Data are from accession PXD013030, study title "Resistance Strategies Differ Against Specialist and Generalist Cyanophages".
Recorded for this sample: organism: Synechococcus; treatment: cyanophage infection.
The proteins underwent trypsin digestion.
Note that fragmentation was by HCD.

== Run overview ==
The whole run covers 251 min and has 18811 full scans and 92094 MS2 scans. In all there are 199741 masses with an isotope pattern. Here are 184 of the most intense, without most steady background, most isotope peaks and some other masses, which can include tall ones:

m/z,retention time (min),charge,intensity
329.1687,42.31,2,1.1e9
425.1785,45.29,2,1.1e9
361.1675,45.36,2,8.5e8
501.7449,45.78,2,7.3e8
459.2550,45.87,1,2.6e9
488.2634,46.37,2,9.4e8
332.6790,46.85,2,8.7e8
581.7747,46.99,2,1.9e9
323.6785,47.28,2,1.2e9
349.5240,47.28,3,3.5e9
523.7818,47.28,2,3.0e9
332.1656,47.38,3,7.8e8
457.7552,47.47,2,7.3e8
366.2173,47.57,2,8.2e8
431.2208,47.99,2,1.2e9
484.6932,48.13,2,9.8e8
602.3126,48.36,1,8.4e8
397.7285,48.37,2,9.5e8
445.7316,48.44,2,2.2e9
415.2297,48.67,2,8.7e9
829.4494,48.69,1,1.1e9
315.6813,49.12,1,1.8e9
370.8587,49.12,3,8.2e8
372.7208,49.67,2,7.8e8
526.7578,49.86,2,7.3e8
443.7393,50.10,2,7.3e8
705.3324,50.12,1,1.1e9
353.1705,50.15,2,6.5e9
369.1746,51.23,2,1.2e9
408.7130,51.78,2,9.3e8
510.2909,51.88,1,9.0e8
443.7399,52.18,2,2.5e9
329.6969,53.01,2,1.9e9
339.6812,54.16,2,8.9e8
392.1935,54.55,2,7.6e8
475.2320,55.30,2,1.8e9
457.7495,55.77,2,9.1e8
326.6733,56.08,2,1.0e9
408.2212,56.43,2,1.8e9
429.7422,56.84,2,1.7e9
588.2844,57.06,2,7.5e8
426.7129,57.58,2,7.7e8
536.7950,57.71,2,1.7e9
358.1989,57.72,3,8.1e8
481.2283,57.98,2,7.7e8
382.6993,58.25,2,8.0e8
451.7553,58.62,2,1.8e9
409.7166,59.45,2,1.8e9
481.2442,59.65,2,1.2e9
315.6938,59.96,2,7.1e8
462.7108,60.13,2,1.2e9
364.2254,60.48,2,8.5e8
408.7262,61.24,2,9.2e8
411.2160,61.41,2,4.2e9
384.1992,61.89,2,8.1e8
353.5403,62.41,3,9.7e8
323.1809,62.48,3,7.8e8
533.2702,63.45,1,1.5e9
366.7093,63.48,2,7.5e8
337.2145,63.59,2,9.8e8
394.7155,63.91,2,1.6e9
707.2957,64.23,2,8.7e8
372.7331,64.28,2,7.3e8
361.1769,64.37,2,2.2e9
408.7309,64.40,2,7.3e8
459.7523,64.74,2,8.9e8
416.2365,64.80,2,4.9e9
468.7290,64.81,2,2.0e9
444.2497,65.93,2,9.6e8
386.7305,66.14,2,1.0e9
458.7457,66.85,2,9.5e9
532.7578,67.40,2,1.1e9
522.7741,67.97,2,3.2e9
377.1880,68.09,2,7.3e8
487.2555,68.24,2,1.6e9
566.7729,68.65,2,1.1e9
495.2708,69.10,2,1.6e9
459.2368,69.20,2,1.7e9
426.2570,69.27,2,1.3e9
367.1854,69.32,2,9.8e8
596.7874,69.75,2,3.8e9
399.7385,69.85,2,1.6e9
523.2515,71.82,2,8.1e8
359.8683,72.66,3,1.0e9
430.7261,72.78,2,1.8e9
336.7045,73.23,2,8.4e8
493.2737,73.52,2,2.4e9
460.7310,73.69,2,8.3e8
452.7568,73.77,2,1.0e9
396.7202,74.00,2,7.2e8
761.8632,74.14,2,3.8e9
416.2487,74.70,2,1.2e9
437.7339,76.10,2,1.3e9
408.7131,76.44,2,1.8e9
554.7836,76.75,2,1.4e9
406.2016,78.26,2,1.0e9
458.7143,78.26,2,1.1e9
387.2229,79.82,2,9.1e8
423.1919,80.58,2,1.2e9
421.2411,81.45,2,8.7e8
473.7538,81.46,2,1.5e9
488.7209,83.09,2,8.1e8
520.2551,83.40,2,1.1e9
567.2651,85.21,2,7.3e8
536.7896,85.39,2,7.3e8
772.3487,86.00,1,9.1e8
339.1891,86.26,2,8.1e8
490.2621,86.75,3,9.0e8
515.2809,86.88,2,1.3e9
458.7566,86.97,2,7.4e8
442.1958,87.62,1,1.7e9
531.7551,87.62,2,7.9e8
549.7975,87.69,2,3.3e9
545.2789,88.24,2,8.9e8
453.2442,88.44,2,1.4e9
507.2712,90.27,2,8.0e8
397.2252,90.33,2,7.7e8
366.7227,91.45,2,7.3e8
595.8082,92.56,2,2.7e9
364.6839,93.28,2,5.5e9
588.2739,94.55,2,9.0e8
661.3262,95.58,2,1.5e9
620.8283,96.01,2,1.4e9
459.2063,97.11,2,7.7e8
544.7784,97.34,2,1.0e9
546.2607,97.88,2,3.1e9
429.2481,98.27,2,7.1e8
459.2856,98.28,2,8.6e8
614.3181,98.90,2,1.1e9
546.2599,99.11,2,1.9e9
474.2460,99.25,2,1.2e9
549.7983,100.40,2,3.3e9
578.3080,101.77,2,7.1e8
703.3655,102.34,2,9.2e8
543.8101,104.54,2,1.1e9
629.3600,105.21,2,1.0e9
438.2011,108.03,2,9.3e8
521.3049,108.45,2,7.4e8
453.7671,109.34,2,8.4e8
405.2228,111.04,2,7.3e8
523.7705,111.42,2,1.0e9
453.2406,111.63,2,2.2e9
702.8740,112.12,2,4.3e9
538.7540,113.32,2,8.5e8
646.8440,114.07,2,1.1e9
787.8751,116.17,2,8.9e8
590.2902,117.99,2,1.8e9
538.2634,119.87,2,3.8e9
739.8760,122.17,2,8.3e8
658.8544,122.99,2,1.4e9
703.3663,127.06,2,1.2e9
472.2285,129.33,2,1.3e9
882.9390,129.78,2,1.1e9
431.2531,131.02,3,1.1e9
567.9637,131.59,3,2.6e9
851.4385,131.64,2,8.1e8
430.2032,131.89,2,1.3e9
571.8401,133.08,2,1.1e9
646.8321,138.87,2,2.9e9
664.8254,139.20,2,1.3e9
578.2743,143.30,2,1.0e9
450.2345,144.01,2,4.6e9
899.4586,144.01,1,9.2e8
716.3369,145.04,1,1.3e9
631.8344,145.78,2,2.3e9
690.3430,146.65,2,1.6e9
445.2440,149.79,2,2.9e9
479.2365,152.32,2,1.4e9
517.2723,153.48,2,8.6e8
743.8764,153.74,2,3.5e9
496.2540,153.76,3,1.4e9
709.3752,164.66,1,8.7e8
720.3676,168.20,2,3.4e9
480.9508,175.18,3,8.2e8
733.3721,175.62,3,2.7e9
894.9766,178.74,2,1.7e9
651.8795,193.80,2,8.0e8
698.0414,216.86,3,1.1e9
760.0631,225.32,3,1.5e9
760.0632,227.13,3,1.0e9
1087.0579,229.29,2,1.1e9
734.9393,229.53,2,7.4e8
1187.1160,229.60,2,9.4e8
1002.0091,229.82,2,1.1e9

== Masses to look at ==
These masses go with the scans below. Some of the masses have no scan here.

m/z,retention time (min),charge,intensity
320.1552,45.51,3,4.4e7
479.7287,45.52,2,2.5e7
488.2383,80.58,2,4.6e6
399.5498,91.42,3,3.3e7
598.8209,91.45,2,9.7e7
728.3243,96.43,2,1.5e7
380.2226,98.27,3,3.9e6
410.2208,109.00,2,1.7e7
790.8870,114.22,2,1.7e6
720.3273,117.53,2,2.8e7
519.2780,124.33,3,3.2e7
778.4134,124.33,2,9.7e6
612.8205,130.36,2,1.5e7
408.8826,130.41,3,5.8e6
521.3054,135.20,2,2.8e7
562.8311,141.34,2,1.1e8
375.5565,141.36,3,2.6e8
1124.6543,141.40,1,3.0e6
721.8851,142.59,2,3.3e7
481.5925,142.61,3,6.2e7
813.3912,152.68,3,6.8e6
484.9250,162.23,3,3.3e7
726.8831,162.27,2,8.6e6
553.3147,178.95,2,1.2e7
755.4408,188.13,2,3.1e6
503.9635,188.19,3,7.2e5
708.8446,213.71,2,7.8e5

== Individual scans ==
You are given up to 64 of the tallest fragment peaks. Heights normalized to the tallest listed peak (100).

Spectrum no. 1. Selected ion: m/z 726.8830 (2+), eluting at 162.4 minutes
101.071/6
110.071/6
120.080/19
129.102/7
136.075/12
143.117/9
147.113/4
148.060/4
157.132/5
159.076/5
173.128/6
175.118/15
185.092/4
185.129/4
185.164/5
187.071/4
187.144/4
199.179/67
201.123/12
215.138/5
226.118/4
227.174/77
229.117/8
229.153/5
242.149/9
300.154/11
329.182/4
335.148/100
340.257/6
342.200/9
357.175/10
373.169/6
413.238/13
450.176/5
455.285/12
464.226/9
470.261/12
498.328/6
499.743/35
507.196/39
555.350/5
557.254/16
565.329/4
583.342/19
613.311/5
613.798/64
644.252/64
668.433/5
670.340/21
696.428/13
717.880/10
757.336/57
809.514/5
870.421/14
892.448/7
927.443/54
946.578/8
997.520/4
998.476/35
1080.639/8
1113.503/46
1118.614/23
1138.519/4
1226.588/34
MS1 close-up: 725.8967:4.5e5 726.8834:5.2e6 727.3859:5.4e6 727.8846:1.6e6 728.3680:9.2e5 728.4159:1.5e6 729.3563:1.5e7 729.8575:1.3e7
Leading candidate: LLLDAGLLHGDC(cam)R [99%]
Fragment matches: {"y2": 335.148, "b2": 227.174, "a2": 199.179, "y5": 644.252, "y11 2+": 613.798, "y6": 757.336, "y8": 927.443, "y10": 1113.503, "y4": 507.196, "y9 2+": 499.743, "y9": 998.476, "y11": 1226.588, "b11": 1118.614, "y12 2+": 670.340, "b6": 583.342, "y10 2+": 557.254, "y1": 175.118, "y7": 870.421, "b7": 696.428, "int. LLDA": 413.238, "b4": 455.285, "int. LD-CO": 201.123, "int. LDA": 300.154, "int. LDAG": 357.175, "precursor-H2O 2+": 717.880, "int. AGL": 242.149, "int. LLD": 342.200, "y8 2+": 464.226, "int. LD": 229.117, "H immonium": 110.071, "b3": 340.257, "b8": 809.514, "int. DA-CO": 159.076, "a7": 668.433, "a6": 555.350, "y3": 450.176, "int. DA": 187.071, "b6-H2O": 565.329}

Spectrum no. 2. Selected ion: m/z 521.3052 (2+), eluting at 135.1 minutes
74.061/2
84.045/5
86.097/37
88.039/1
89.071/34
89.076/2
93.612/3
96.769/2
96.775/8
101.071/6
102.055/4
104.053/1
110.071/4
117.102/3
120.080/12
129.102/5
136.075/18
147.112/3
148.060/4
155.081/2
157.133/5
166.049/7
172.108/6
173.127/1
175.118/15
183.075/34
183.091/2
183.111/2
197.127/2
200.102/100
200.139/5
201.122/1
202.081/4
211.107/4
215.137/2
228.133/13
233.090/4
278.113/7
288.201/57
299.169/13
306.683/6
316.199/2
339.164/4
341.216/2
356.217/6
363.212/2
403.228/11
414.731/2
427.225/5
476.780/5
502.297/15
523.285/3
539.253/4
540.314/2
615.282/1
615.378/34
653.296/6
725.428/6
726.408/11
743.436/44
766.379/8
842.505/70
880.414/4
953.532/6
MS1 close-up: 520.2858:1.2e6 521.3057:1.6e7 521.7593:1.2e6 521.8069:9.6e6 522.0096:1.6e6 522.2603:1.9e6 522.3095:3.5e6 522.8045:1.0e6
Leading candidate: AQVQLVDLR [99%]
Fragment matches: {"b2": 200.102, "y7": 842.505, "y2": 288.201, "y6": 743.436, "L/I immonium": 86.097, "b2-NH3": 183.075, "y5": 615.378, "y4": 502.297, "y1": 175.118, "int. QV": 228.133, "b3": 299.169, "y6-NH3": 726.408, "y3": 403.228, "Q immonium": 101.071, "y6-H2O": 725.428, "y8-NH3": 953.532, "a2": 172.108, "int. QV-CO": 200.139, "Q-NH3 immonium": 84.045, "y8-H2O 2+": 476.780, "b4": 427.225, "b5-NH3": 523.285, "int. VQL": 341.216, "y6-H2O 2+": 363.212, "b5": 540.314, "D immonium": 88.039}

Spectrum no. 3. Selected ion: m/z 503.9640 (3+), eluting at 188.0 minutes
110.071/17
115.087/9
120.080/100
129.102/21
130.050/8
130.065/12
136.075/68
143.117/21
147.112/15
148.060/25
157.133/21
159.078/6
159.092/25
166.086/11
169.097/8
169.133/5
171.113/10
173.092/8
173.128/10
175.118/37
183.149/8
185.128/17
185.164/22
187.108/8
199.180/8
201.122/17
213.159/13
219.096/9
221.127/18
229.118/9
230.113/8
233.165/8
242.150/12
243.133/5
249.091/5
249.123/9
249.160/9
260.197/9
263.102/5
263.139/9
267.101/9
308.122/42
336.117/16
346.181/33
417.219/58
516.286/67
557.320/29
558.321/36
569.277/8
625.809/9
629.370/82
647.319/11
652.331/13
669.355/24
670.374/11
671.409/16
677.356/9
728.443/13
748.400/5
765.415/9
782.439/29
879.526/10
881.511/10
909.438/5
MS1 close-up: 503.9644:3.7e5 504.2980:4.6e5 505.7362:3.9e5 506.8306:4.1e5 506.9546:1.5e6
Leading candidate: LQ(deam)QLANLVIVAGNR [65%]; LQQ(deam)LANLVIVAGNR [20%]; LQQLAN(deam)LVIVAGNR [15%]
Same sequence; the site is what is uncertain.
Fragment matches (first sequence): {"y6": 629.370, "y5": 516.286, "y4": 417.219, "y1": 175.118, "y3": 346.181, "b7": 782.439, "b6": 669.355, "b6-NH3": 652.331, "y7": 728.443, "b8": 881.511, "b7-NH3": 765.415, "b2": 243.133}

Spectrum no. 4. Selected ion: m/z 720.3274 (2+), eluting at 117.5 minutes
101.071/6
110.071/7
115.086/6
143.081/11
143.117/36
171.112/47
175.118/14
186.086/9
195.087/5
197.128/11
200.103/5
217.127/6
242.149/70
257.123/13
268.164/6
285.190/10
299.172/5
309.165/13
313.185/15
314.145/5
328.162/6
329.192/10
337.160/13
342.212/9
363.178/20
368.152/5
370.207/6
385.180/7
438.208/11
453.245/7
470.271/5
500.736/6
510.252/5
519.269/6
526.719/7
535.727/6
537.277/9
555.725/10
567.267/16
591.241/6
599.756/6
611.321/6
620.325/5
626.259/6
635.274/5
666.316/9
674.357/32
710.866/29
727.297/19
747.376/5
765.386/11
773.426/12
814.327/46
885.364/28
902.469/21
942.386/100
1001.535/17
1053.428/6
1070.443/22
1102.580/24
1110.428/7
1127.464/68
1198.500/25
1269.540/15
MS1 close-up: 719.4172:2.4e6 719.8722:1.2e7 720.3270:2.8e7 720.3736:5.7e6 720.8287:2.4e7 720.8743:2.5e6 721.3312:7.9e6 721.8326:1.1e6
Leading candidate: GIAAGQGASC(cam)GFGMR [99%]
Fragment matches: {"y9": 942.386, "b3": 242.149, "y11": 1127.464, "b2": 171.112, "y7": 814.327, "a2": 143.117, "y8": 885.364, "y12": 1198.500, "y10": 1070.443, "y3": 363.178, "y6": 727.297, "y5": 567.267, "y13": 1269.540, "b4": 313.185, "y1": 175.118, "int. AGQ": 257.123, "int. AA": 143.081, "y11-NH3 2+": 555.725, "a4": 285.190, "b7-H2O": 537.277, "a5": 342.212, "int. GQ": 186.086, "y10-H2O 2+": 526.719, "y10 2+": 535.727, "b5": 370.207, "y12-NH3 2+": 591.241, "y10-NH3": 1053.428, "int. AAGQ": 328.162, "Q immonium": 101.071, "int. AA-CO": 115.086, "y12 2+": 599.756, "int. AAG": 200.103, "y4": 510.252, "y13 2+": 635.274, "int. AGQG": 314.145}

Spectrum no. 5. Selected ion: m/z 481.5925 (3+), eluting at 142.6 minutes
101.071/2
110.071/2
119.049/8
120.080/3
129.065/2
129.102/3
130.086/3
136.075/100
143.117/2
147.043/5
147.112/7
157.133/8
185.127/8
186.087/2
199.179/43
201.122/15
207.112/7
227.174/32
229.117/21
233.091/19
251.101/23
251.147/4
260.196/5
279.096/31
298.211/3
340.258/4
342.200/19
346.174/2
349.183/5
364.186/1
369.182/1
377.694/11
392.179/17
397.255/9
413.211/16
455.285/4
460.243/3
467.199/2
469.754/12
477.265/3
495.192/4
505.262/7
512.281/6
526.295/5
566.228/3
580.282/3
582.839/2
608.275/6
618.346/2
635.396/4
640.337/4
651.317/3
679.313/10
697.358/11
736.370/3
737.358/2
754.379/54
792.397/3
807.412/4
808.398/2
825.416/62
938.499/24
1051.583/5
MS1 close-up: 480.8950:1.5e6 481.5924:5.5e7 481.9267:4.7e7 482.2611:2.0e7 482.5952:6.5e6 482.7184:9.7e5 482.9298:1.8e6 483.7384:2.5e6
Leading candidate: YDILLAGGQDHLK [99%]
Fragment matches: {"Y immonium": 136.075, "y8": 825.416, "y7": 754.379, "int. IL-CO": 199.179, "int. IL": 227.174, "b2": 279.096, "y9": 938.499, "a2": 251.101, "int. DI": 229.117, "int. DIL": 342.200, "b3": 392.179, "y8 2+": 413.211, "int. DI-CO": 201.122, "y9 2+": 469.754, "y7 2+": 377.694, "y6": 697.358, "y3": 397.255, "int. LA-CO": 157.133, "int. LA": 185.127, "y1": 147.112, "b4": 505.262, "y4": 512.281, "y10": 1051.583, "y10 2+": 526.295, "y2": 260.196, "y6 2+": 349.183, "int. ILL": 340.258, "y8-H2O": 807.412, "int. HL": 251.147, "int. DILL": 455.285, "y5": 640.337, "int. LLA": 298.211, "y1-NH3": 130.086, "y7-H2O": 736.370, "y1-H2O": 129.102, "a4": 477.265, "Q immonium": 101.071, "H immonium": 110.071, "int. AG": 129.065, "y7-NH3": 737.358, "b5": 618.346, "int. GQ": 186.087, "y11 2+": 582.839, "y7-NH3 2+": 369.182, "a3": 364.186}

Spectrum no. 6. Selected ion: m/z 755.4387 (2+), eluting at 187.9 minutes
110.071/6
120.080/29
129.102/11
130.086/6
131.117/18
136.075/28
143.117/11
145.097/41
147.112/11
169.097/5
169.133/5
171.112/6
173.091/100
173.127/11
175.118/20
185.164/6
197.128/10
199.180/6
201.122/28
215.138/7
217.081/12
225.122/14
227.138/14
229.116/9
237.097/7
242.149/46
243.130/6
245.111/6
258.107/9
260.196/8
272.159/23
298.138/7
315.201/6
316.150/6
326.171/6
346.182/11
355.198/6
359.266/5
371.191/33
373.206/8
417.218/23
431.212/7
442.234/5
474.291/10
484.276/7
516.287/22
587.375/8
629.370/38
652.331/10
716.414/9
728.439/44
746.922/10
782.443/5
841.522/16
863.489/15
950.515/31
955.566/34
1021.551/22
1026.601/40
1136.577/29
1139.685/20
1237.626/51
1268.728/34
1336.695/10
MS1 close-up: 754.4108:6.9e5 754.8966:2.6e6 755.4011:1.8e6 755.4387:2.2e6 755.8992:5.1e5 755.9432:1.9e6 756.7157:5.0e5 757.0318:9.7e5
Leading candidate: LQQ(deam)LANLVIVAGNR [99%]
Fragment matches: {"b2": 242.149, "y7": 728.439, "y10": 1026.601, "y6": 629.370, "y12": 1268.728, "y9": 955.566, "b3": 371.191, "y4": 417.218, "y5": 516.287, "y11": 1139.685, "y1": 175.118, "y8": 841.522, "b8-H2O": 863.489, "b2-NH3": 225.122, "y3": 346.182, "b6-NH3": 652.331, "precursor-NH3 2+": 746.922, "b4": 484.276, "b7": 782.443}

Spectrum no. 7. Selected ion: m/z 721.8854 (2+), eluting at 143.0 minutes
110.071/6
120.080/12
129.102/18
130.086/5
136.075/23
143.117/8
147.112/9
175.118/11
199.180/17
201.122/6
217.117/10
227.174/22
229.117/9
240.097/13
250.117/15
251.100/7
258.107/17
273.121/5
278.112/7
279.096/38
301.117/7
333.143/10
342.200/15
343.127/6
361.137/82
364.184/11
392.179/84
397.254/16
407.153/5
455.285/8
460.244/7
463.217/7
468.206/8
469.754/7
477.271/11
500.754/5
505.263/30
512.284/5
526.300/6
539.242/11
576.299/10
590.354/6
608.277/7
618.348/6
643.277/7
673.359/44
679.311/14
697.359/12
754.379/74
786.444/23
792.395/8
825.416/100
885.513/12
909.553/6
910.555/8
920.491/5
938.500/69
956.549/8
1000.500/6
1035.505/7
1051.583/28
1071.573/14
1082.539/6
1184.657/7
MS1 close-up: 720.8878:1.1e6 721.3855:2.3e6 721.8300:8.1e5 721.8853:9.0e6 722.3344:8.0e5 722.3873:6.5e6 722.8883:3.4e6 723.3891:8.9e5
Same neutral mass as scan 5, in a different charge state and at about the same time. Shared peaks include that scan's y4, y6, y7, y8, y9, y9 2+, y10 and y10 2+.
Leading candidate: YDILLAGGQDHLK [99%]
Fragment matches: {"y8": 825.416, "b3": 392.179, "y7": 754.379, "y9": 938.500, "b2": 279.096, "b4": 505.263, "y10": 1051.583, "Y immonium": 136.075, "int. IL": 227.174, "y1-H2O": 129.102, "int. IL-CO": 199.180, "y3": 397.254, "int. DIL": 342.200, "y6": 697.359, "a4": 477.271, "a3": 364.184, "int. DI": 229.117, "y1": 147.112, "int. DILL": 455.285, "y9 2+": 469.754, "a2": 251.100, "y10 2+": 526.300, "int. DI-CO": 201.122, "H immonium": 110.071, "a5": 590.354, "b5": 618.348, "y4": 512.284, "y9-H2O": 920.491, "y1-NH3": 130.086}

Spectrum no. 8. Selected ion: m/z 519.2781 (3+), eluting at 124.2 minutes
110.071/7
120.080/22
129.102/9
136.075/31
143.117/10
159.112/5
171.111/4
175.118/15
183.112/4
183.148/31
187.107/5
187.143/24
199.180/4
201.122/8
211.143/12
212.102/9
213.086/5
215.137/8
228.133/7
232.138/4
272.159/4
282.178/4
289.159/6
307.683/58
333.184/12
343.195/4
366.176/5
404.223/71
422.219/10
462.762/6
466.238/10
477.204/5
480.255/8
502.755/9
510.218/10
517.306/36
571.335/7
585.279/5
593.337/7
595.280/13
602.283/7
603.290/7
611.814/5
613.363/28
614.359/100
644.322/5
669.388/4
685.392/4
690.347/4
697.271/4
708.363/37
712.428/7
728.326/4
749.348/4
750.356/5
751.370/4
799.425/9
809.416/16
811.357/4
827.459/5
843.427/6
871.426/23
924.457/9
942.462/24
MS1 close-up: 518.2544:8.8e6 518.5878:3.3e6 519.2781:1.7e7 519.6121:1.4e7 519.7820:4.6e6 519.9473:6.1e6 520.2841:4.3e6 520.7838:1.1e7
Leading candidate: (cam)-TIAHLDYAPIATGR [45%]; TIAH(cam)LDYAPIATGR [15%]
Same sequence; the site is what is uncertain.
Fragment matches (first sequence): {"y6": 614.359, "y4": 404.223, "y6 2+": 307.683, "b6": 708.363, "y5": 517.306, "int. PI-CO": 183.148, "Y immonium": 136.075, "b8": 942.462, "b7": 871.426, "y1": 175.118, "y3": 333.184, "int. PI": 211.143, "b8-H2O": 924.457, "b4": 480.255, "H immonium": 110.071, "b5": 593.337, "a7": 843.427, "int. HLD": 366.176, "y7": 685.392, "int. API": 282.178, "b6-H2O": 690.347, "y2": 232.138, "b2": 272.159, "b3": 343.195}

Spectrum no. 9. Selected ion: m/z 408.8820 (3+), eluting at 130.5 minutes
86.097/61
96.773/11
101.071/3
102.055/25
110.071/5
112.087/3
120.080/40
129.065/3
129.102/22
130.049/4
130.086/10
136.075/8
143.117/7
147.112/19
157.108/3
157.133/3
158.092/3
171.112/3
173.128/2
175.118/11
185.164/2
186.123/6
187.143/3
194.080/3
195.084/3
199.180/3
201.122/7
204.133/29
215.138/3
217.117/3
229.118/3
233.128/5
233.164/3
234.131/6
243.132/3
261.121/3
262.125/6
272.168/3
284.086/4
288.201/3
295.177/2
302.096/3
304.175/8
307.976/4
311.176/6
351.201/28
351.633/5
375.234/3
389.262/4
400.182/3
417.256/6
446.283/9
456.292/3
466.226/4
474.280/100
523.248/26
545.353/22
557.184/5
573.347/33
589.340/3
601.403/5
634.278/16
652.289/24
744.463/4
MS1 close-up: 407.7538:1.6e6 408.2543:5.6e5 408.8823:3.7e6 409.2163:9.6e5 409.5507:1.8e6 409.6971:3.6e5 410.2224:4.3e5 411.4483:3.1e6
Leading candidate: RFLGVEGDFGK [99%]
Fragment matches: {"b4": 474.280, "L/I immonium": 86.097, "F immonium": 120.080, "b5": 573.347, "y2": 204.133, "y3": 351.201, "y5": 523.248, "E immonium": 102.055, "y6": 652.289, "y1-H2O": 129.102, "a5": 545.353, "y1": 147.112, "y6-H2O": 634.278, "y1-NH3": 130.086, "a4": 446.283, "b2": 304.175, "int. VE-CO": 201.122, "int. LG-CO": 143.117, "y2-H2O": 186.123, "y5 2+": 262.125, "b3": 417.256, "a3": 389.262, "y4": 466.226, "int. EGD-H2O": 284.086, "int. EGD": 302.096, "R-NH3 immonium": 112.087, "int. LG": 171.112, "int. VE": 229.118}

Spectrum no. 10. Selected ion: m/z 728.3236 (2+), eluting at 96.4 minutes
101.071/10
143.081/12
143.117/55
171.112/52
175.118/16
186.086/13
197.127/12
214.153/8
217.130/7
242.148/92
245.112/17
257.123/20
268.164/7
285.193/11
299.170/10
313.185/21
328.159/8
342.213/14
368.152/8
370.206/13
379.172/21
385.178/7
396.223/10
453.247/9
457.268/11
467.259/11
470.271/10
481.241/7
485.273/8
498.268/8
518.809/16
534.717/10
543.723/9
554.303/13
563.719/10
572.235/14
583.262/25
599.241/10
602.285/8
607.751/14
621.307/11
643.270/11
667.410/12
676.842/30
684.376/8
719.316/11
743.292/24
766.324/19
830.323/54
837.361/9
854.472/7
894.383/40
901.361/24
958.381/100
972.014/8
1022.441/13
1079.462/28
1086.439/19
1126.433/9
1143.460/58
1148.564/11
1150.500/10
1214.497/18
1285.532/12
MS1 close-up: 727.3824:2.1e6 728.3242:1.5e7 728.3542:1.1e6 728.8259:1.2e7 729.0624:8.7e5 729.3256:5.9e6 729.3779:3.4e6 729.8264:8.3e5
Compared with scan 4, this peptide measures about 15.99 Da heavier. Shared peaks include that scan's b2, b3, b4, b5 and y1. Shifted by that mass: that scan's y3 to 379.172, y5 to 583.262, y6 to 743.292, y7 to 830.323, y8 to 901.361.
Leading candidate: GIAAGQGASC(cam)GFGM(ox)R [99%]
Fragment matches: {"y9": 958.381, "b3": 242.148, "y11": 1143.460, "a2": 143.117, "y7": 830.323, "b2": 171.112, "y9-CH4SO": 894.383, "y11-CH4SO": 1079.462, "y5": 583.262, "y6": 743.292, "y8": 901.361, "y3": 379.172, "b4": 313.185, "int. AGQ": 257.123, "y7-CH4SO": 766.324, "y10": 1086.439, "y12": 1214.497, "y1": 175.118, "y12 2+": 607.751, "a5": 342.213, "y11 2+": 572.235, "y10-CH4SO": 1022.441, "int. GQ": 186.086, "b5": 370.206, "y13": 1285.532, "int. AA": 143.081, "a4": 285.193, "y13 2+": 643.270, "precursor-H2O 2+": 719.316, "y10-H2O 2+": 534.717, "y11-NH3 2+": 563.719, "Q immonium": 101.071, "y12-NH3 2+": 599.241, "a6": 470.271, "y12-CH4SO": 1150.500, "y8-CH4SO": 837.361, "y10 2+": 543.723, "y11-NH3": 1126.433, "int. AAGQ": 328.159, "a3": 214.153, "b6": 498.268, "b6-NH3": 481.241}

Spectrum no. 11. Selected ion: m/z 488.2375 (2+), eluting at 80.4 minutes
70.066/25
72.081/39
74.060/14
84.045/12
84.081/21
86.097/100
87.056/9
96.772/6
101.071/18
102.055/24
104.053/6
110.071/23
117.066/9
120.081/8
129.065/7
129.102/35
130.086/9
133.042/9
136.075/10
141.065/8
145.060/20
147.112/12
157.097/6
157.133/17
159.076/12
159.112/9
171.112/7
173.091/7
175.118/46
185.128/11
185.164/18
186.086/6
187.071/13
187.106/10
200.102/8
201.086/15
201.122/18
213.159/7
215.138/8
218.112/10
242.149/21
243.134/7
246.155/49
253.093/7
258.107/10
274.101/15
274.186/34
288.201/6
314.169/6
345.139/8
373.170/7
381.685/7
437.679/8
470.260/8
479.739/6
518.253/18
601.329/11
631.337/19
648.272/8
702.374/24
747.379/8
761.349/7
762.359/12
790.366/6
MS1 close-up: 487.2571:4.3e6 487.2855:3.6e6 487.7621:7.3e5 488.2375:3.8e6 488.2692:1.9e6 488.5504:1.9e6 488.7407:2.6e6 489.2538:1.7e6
Leading candidate: SGEAIEDVR [99%]
Fragment matches: {"L/I immonium": 86.097, "y1": 175.118, "V immonium": 72.081, "y2": 274.186, "y6": 702.374, "E immonium": 102.055, "b2": 145.060, "y5": 631.337, "y4": 518.253, "b3": 274.101, "E-H2O immonium": 84.045, "int. GEA": 258.107, "a2": 117.066, "b4": 345.139, "int. EAI": 314.169}

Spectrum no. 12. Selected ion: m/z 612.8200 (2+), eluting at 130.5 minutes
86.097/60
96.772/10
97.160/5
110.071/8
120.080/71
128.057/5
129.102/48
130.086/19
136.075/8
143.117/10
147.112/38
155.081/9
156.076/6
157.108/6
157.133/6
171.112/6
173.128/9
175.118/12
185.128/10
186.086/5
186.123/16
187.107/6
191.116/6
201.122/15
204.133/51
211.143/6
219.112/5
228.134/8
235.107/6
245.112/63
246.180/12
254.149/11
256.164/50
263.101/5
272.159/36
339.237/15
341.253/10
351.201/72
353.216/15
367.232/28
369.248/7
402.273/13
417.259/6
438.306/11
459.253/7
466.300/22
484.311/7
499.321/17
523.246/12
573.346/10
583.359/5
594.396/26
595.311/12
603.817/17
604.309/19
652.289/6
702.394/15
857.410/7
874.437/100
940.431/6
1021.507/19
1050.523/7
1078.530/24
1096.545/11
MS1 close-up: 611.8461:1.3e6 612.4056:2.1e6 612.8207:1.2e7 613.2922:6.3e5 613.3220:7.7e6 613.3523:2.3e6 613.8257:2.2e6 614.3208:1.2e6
Same neutral mass as scan 9, in a different charge state and at about the same time. The peaks in common include that scan's b3, b5, y1, y2, y3, y5 and y6.
Leading candidate: RFLGVEGDFGK [99%]
Fragment matches: {"b8": 874.437, "y3": 351.201, "F immonium": 120.080, "L/I immonium": 86.097, "y2": 204.133, "y1-H2O": 129.102, "y1": 147.112, "b10": 1078.530, "b9": 1021.507, "y1-NH3": 130.086, "precursor-NH3 2+": 604.309, "precursor-H2O 2+": 603.817, "y2-H2O": 186.123, "b6": 702.394, "y5": 523.246, "int. LG-CO": 143.117, "b5": 573.346, "b8-NH3": 857.410, "y10-H2O": 1050.523, "int. LG": 171.112, "b3": 417.259, "y6": 652.289, "int. DF-CO": 235.107, "y2-NH3": 187.107, "int. DF": 263.101}

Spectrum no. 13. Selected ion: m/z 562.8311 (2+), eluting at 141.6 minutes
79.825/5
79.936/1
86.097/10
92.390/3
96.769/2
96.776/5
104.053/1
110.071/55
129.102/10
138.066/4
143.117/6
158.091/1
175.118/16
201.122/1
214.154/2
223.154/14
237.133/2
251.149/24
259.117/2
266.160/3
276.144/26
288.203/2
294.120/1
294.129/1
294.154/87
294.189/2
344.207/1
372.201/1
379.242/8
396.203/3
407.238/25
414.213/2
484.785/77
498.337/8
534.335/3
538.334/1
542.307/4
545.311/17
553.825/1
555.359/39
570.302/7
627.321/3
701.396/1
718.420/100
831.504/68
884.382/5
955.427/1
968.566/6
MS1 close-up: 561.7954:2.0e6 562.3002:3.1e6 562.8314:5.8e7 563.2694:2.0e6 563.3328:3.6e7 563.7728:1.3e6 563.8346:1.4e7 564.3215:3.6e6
Leading candidate: GVHLYGPLLR [99%]
Fragment matches: {"y6": 718.420, "b3": 294.154, "y8 2+": 484.785, "y7": 831.504, "H immonium": 110.071, "y5": 555.359, "b3-H2O": 276.144, "b4": 407.238, "int. HL": 251.149, "y1": 175.118, "int. HL-CO": 223.154, "L/I immonium": 86.097, "a2": 129.102, "y4": 498.337, "a4": 379.242, "b5": 570.302, "y8": 968.566, "a5": 542.307, "b6": 627.321, "a3": 266.160, "y2": 288.203, "int. VH": 237.133, "int. HLY": 414.213, "y5-NH3": 538.334, "y6-NH3": 701.396, "precursor-H2O 2+": 553.825, "y1-NH3": 158.091}

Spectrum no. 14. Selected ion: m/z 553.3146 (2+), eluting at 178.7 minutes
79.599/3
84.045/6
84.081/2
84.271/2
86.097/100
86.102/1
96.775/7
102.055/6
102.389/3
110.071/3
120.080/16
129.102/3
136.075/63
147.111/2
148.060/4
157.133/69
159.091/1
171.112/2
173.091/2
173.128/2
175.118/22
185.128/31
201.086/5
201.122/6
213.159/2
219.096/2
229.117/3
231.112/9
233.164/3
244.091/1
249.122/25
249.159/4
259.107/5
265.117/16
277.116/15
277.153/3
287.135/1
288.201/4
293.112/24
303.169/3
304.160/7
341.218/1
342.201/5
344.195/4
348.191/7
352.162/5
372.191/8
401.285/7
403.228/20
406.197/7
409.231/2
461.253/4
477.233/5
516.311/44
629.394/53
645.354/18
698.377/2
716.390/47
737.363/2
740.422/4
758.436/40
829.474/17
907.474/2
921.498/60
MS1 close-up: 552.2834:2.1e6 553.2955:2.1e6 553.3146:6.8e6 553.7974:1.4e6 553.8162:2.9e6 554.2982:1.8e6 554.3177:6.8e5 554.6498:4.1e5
Leading candidate: ALYELLVER [99%]
Fragment matches: {"L/I immonium": 86.097, "a2": 157.133, "Y immonium": 136.075, "y7": 921.498, "y5": 629.394, "y4": 516.311, "y6": 758.436, "b2": 185.128, "int. YE": 293.112, "y1": 175.118, "y3": 403.228, "int. YE-CO": 265.117, "b3": 348.191, "y2": 304.160, "int. LYE": 406.197, "E immonium": 102.055, "int. VE-CO": 201.122, "E-H2O immonium": 84.045, "b4": 477.233, "int. LVE": 342.201, "y6-H2O": 740.422, "int. LY-CO": 249.159, "y7 2+": 461.253, "int. LY": 277.153, "int. VE": 229.117, "int. LV": 213.159, "y2-NH3": 287.135}

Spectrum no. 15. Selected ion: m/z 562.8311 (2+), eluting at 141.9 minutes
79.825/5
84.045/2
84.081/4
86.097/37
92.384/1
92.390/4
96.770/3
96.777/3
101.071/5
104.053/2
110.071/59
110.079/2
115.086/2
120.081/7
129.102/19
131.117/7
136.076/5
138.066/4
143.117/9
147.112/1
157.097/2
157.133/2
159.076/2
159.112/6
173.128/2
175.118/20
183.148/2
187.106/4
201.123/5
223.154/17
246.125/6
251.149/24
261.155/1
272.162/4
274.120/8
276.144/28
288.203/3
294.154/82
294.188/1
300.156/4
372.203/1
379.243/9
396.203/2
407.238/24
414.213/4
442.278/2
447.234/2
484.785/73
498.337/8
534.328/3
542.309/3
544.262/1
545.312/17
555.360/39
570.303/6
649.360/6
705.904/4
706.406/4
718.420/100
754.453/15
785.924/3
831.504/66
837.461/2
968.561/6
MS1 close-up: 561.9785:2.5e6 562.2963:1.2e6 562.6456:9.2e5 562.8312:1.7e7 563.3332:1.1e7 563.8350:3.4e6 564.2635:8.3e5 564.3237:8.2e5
The same precursor as scan 13 and at about the same time. The peaks in common include scan 13's y1, y2, y4, y5, y6, y7, y8 and y8 2+.
Leading candidate: GVHLYGPLLR [99%]
Fragment matches: {"y6": 718.420, "b3": 294.154, "y8 2+": 484.785, "y7": 831.504, "H immonium": 110.071, "y5": 555.360, "L/I immonium": 86.097, "b3-H2O": 276.144, "b4": 407.238, "int. HL": 251.149, "y1": 175.118, "a2": 129.102, "int. HL-CO": 223.154, "a4": 379.243, "y4": 498.337, "b5": 570.303, "y8": 968.561, "Y immonium": 136.076, "int. HLY": 414.213, "y2": 288.203, "a5": 542.309, "b8": 837.461, "b2": 157.097}

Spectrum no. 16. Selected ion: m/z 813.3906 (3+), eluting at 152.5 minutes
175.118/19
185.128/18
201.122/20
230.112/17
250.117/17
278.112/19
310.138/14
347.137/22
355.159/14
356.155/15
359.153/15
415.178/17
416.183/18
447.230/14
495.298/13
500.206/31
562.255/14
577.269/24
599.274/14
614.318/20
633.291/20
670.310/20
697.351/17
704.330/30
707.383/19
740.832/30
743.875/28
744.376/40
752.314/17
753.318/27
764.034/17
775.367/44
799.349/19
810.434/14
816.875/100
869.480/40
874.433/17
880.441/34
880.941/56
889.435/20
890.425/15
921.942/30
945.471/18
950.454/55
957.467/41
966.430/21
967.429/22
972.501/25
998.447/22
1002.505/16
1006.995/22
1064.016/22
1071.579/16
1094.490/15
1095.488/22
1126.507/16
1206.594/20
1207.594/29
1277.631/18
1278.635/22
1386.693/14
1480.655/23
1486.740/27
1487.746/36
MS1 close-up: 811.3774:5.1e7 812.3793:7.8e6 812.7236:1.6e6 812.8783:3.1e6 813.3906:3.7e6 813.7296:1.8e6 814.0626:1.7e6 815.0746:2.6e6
Leading candidate: unassigned

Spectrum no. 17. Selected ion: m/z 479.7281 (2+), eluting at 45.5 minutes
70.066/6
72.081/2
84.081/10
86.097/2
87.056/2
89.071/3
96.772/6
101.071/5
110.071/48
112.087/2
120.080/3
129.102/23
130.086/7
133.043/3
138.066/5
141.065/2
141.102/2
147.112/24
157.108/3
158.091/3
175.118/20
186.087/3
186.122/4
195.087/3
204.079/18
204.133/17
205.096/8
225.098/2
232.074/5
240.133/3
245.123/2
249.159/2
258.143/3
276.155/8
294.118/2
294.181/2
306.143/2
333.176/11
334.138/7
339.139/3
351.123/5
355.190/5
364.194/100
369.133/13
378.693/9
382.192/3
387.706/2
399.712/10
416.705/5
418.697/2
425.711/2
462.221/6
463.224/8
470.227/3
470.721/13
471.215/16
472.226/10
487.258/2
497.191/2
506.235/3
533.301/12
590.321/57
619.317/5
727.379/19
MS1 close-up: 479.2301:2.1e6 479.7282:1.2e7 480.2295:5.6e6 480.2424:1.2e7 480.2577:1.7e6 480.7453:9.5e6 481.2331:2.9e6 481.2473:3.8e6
Leading candidate: C(cam)AHGATVSR [99%]
Fragment matches: {"y7 2+": 364.194, "y6": 590.321, "H immonium": 110.071, "y1": 175.118, "y7": 727.379, "a2": 204.079, "precursor-NH3 2+": 471.215, "b3": 369.133, "precursor-H2O 2+": 470.721, "y5": 533.301, "y8 2+": 399.712, "b3-H2O": 351.123, "b2": 232.074, "y7-H2O 2+": 355.190, "y1-H2O": 157.108, "int. HG": 195.087, "y1-NH3": 158.091, "a1": 133.043, "R-NH3 immonium": 112.087, "y2-NH3": 245.123, "V immonium": 72.081, "b5": 497.191}

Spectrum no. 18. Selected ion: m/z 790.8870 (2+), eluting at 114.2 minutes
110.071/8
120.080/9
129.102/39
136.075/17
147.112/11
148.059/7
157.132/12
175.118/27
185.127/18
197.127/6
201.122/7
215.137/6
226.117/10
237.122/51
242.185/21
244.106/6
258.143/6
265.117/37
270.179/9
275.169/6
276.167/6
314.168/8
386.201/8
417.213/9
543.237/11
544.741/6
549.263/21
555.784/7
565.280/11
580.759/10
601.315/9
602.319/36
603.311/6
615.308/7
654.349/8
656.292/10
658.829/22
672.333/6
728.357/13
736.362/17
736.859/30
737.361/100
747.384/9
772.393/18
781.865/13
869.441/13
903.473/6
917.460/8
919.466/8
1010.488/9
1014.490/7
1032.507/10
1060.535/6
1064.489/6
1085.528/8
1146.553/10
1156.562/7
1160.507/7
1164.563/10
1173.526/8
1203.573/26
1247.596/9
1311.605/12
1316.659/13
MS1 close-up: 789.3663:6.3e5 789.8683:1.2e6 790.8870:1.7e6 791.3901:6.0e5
Leading candidate: TYLGNYSQHLEQK [99%]
Fragment matches: {"a2": 237.122, "y1-H2O": 129.102, "b2": 265.117, "y10": 1203.573, "y11 2+": 658.829, "b5": 549.263, "Y immonium": 136.075, "y11": 1316.659, "y7": 869.441, "y1": 147.112, "y8": 1032.507, "y9": 1146.553, "b4-H2O": 417.213, "y5": 654.349, "y3-H2O": 386.201, "H immonium": 110.071, "y8-H2O": 1014.490, "y2-NH3": 258.143, "b9": 1064.489, "y2": 275.169}

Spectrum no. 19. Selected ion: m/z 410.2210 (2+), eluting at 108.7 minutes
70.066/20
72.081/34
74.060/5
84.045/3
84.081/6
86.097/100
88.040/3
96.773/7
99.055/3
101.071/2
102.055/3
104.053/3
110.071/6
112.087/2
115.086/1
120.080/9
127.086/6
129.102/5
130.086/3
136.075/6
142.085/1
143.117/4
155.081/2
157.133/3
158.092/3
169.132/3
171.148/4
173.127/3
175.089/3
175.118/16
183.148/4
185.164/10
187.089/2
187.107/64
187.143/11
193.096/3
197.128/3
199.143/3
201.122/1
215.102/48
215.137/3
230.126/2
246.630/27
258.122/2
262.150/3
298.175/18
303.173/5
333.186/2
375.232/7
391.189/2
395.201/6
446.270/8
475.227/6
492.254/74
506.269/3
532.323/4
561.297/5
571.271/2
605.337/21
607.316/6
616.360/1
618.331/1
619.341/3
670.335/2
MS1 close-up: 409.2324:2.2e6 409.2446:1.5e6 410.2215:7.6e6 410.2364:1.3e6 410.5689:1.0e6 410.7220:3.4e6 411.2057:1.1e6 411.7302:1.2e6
Leading candidate: DVLPGYR [75%]
Fragment matches: {"L/I immonium": 86.097, "y4": 492.254, "a2": 187.107, "b2": 215.102, "V immonium": 72.081, "y4 2+": 246.630, "y5": 605.337, "P immonium": 70.066, "y1": 175.118, "Y immonium": 136.075, "y3": 395.201, "y4-NH3": 475.227, "int. PG-CO": 127.086, "y5 2+": 303.173, "y1-NH3": 158.092, "a1": 88.040, "int. PG": 155.081, "R-NH3 immonium": 112.087}

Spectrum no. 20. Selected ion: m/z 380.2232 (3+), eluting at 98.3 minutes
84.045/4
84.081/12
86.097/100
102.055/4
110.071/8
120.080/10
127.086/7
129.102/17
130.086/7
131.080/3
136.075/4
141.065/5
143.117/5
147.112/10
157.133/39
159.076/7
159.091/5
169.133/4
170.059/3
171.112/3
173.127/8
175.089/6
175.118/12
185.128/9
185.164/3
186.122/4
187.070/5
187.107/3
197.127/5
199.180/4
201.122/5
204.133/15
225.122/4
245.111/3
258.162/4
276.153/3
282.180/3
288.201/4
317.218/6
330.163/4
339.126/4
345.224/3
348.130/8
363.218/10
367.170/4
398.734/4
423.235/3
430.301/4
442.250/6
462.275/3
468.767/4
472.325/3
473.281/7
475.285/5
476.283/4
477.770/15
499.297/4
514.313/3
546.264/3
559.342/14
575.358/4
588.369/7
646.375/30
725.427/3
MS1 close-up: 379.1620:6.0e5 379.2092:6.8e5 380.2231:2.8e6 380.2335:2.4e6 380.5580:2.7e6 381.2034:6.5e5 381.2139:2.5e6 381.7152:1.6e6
Leading candidate: AIASAHLTGLGK [99%]
Fragment matches: {"L/I immonium": 86.097, "a2": 157.133, "y1-H2O": 129.102, "y2": 204.133, "y10 2+": 477.770, "K-NH3 immonium": 84.081, "y1": 147.112, "y7 2+": 363.218, "b2": 185.128, "H immonium": 110.071, "int. AS": 159.076, "y6": 588.369, "y1-NH3": 130.086, "y3": 317.218, "y9 2+": 442.250, "y5": 475.285, "int. GL-CO": 143.117, "int. AS-H2O": 141.065, "y2-H2O": 186.122, "y8 2+": 398.734, "y10-H2O 2+": 468.767, "int. ASAH": 367.170, "y7": 725.427, "int. GL": 171.112, "int. AHLT": 423.235, "int. AS-CO": 131.080, "y2-NH3": 187.107}

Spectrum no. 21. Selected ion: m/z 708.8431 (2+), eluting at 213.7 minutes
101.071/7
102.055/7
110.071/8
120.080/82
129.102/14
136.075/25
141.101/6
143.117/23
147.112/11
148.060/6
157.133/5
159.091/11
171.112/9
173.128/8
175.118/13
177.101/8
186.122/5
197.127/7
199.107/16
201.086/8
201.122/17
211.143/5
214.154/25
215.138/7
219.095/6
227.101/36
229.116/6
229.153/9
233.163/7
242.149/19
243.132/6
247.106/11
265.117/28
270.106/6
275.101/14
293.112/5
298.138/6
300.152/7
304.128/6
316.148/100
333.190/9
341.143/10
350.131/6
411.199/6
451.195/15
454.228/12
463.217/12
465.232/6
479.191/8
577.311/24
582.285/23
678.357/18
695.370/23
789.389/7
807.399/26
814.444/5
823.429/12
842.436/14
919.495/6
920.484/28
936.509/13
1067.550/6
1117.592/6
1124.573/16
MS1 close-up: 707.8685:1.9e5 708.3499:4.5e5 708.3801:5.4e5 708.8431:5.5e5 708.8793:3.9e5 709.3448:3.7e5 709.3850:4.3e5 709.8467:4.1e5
Leading candidate: EYGFIETPFWK [99%]
Fragment matches: {"F immonium": 120.080, "y7": 920.484, "a2": 265.117, "y6": 807.399, "Y immonium": 136.075, "y4": 577.311, "y5": 678.357, "y9": 1124.573, "b2-H2O": 275.101, "y1-H2O": 129.102, "W immonium": 159.091, "y1": 147.112, "y2": 333.190, "b4-H2O": 479.191, "y6-H2O": 789.389, "a1": 102.055, "b3": 350.131, "y8": 1067.550, "b2": 293.112}

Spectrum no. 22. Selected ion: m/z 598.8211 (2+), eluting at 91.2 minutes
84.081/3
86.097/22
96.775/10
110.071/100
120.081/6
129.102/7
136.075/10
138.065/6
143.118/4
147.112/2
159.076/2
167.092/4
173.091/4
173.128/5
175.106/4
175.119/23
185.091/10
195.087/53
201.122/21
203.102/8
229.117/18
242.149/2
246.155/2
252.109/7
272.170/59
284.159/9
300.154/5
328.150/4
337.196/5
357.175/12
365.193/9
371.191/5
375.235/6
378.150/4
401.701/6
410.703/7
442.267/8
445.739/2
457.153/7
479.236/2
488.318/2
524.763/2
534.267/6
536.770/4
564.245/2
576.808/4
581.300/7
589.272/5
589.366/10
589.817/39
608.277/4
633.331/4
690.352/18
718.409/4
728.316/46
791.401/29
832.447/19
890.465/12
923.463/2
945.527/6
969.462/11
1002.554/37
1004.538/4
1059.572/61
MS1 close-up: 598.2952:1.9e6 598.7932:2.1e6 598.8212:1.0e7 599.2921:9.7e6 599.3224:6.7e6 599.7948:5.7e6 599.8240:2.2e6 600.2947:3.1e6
Leading candidate: HGGLNQ(deam)TITVR [99%]
Fragment matches: {"H immonium": 110.071, "y10": 1059.572, "b2": 195.087, "precursor-H2O 2+": 589.817, "y9": 1002.554, "y1": 175.119, "L/I immonium": 86.097, "int. TV": 201.122, "y7": 832.447, "int. LNQ(deam)": 357.175, "y5": 589.366, "b4": 365.193, "b3": 252.109, "y8": 945.527, "y3": 375.235, "a4": 337.196, "int. TV-CO": 173.128, "b6": 608.277, "y6": 718.409, "a2": 167.092, "y4": 488.318, "b5": 479.236, "b9": 923.463}

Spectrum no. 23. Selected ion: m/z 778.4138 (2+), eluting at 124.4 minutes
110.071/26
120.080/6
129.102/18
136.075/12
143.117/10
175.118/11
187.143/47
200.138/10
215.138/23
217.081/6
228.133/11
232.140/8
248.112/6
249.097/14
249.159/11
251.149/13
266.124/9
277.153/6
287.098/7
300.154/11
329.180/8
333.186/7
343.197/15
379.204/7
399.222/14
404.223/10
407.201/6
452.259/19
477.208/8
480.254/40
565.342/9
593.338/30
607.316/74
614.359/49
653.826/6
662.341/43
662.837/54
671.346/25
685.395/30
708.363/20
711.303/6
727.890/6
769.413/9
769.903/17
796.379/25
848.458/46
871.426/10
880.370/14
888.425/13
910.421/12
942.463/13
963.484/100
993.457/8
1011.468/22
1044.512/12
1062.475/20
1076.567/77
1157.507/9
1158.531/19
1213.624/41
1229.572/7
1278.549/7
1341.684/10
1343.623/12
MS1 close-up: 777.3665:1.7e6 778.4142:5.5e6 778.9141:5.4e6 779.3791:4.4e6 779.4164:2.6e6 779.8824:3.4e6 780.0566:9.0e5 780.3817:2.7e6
Leading candidate: none found

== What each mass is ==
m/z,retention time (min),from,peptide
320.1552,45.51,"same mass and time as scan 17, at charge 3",C(cam)AHGATVSR
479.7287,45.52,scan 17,C(cam)AHGATVSR
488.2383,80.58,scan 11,SGEAIEDVR
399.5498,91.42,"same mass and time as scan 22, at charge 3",HGGLNQ(deam)TITVR
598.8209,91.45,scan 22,HGGLNQ(deam)TITVR
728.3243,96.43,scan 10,GIAAGQGASC(cam)GFGM(ox)R
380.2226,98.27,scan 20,AIASAHLTGLGK
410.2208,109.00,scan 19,DVLPGYR (uncertain)
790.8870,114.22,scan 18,TYLGNYSQHLEQK
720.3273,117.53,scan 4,GIAAGQGASC(cam)GFGMR
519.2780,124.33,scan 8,(cam)-TIAHLDYAPIATGR (only a guess)
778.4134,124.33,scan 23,unknown
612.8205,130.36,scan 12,RFLGVEGDFGK
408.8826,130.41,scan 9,RFLGVEGDFGK
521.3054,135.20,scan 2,AQVQLVDLR
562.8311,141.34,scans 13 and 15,GVHLYGPLLR
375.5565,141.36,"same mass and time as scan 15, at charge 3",GVHLYGPLLR
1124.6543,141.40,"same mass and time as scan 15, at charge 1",GVHLYGPLLR
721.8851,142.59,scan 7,YDILLAGGQDHLK
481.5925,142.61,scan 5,YDILLAGGQDHLK
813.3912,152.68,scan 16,unknown
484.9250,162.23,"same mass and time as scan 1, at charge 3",LLLDAGLLHGDC(cam)R
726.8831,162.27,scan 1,LLLDAGLLHGDC(cam)R
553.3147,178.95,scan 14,ALYELLVER
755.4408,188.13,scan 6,LQQ(deam)LANLVIVAGNR
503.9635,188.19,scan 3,LQ(deam)QLANLVIVAGNR (site uncertain)
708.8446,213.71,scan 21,EYGFIETPFWK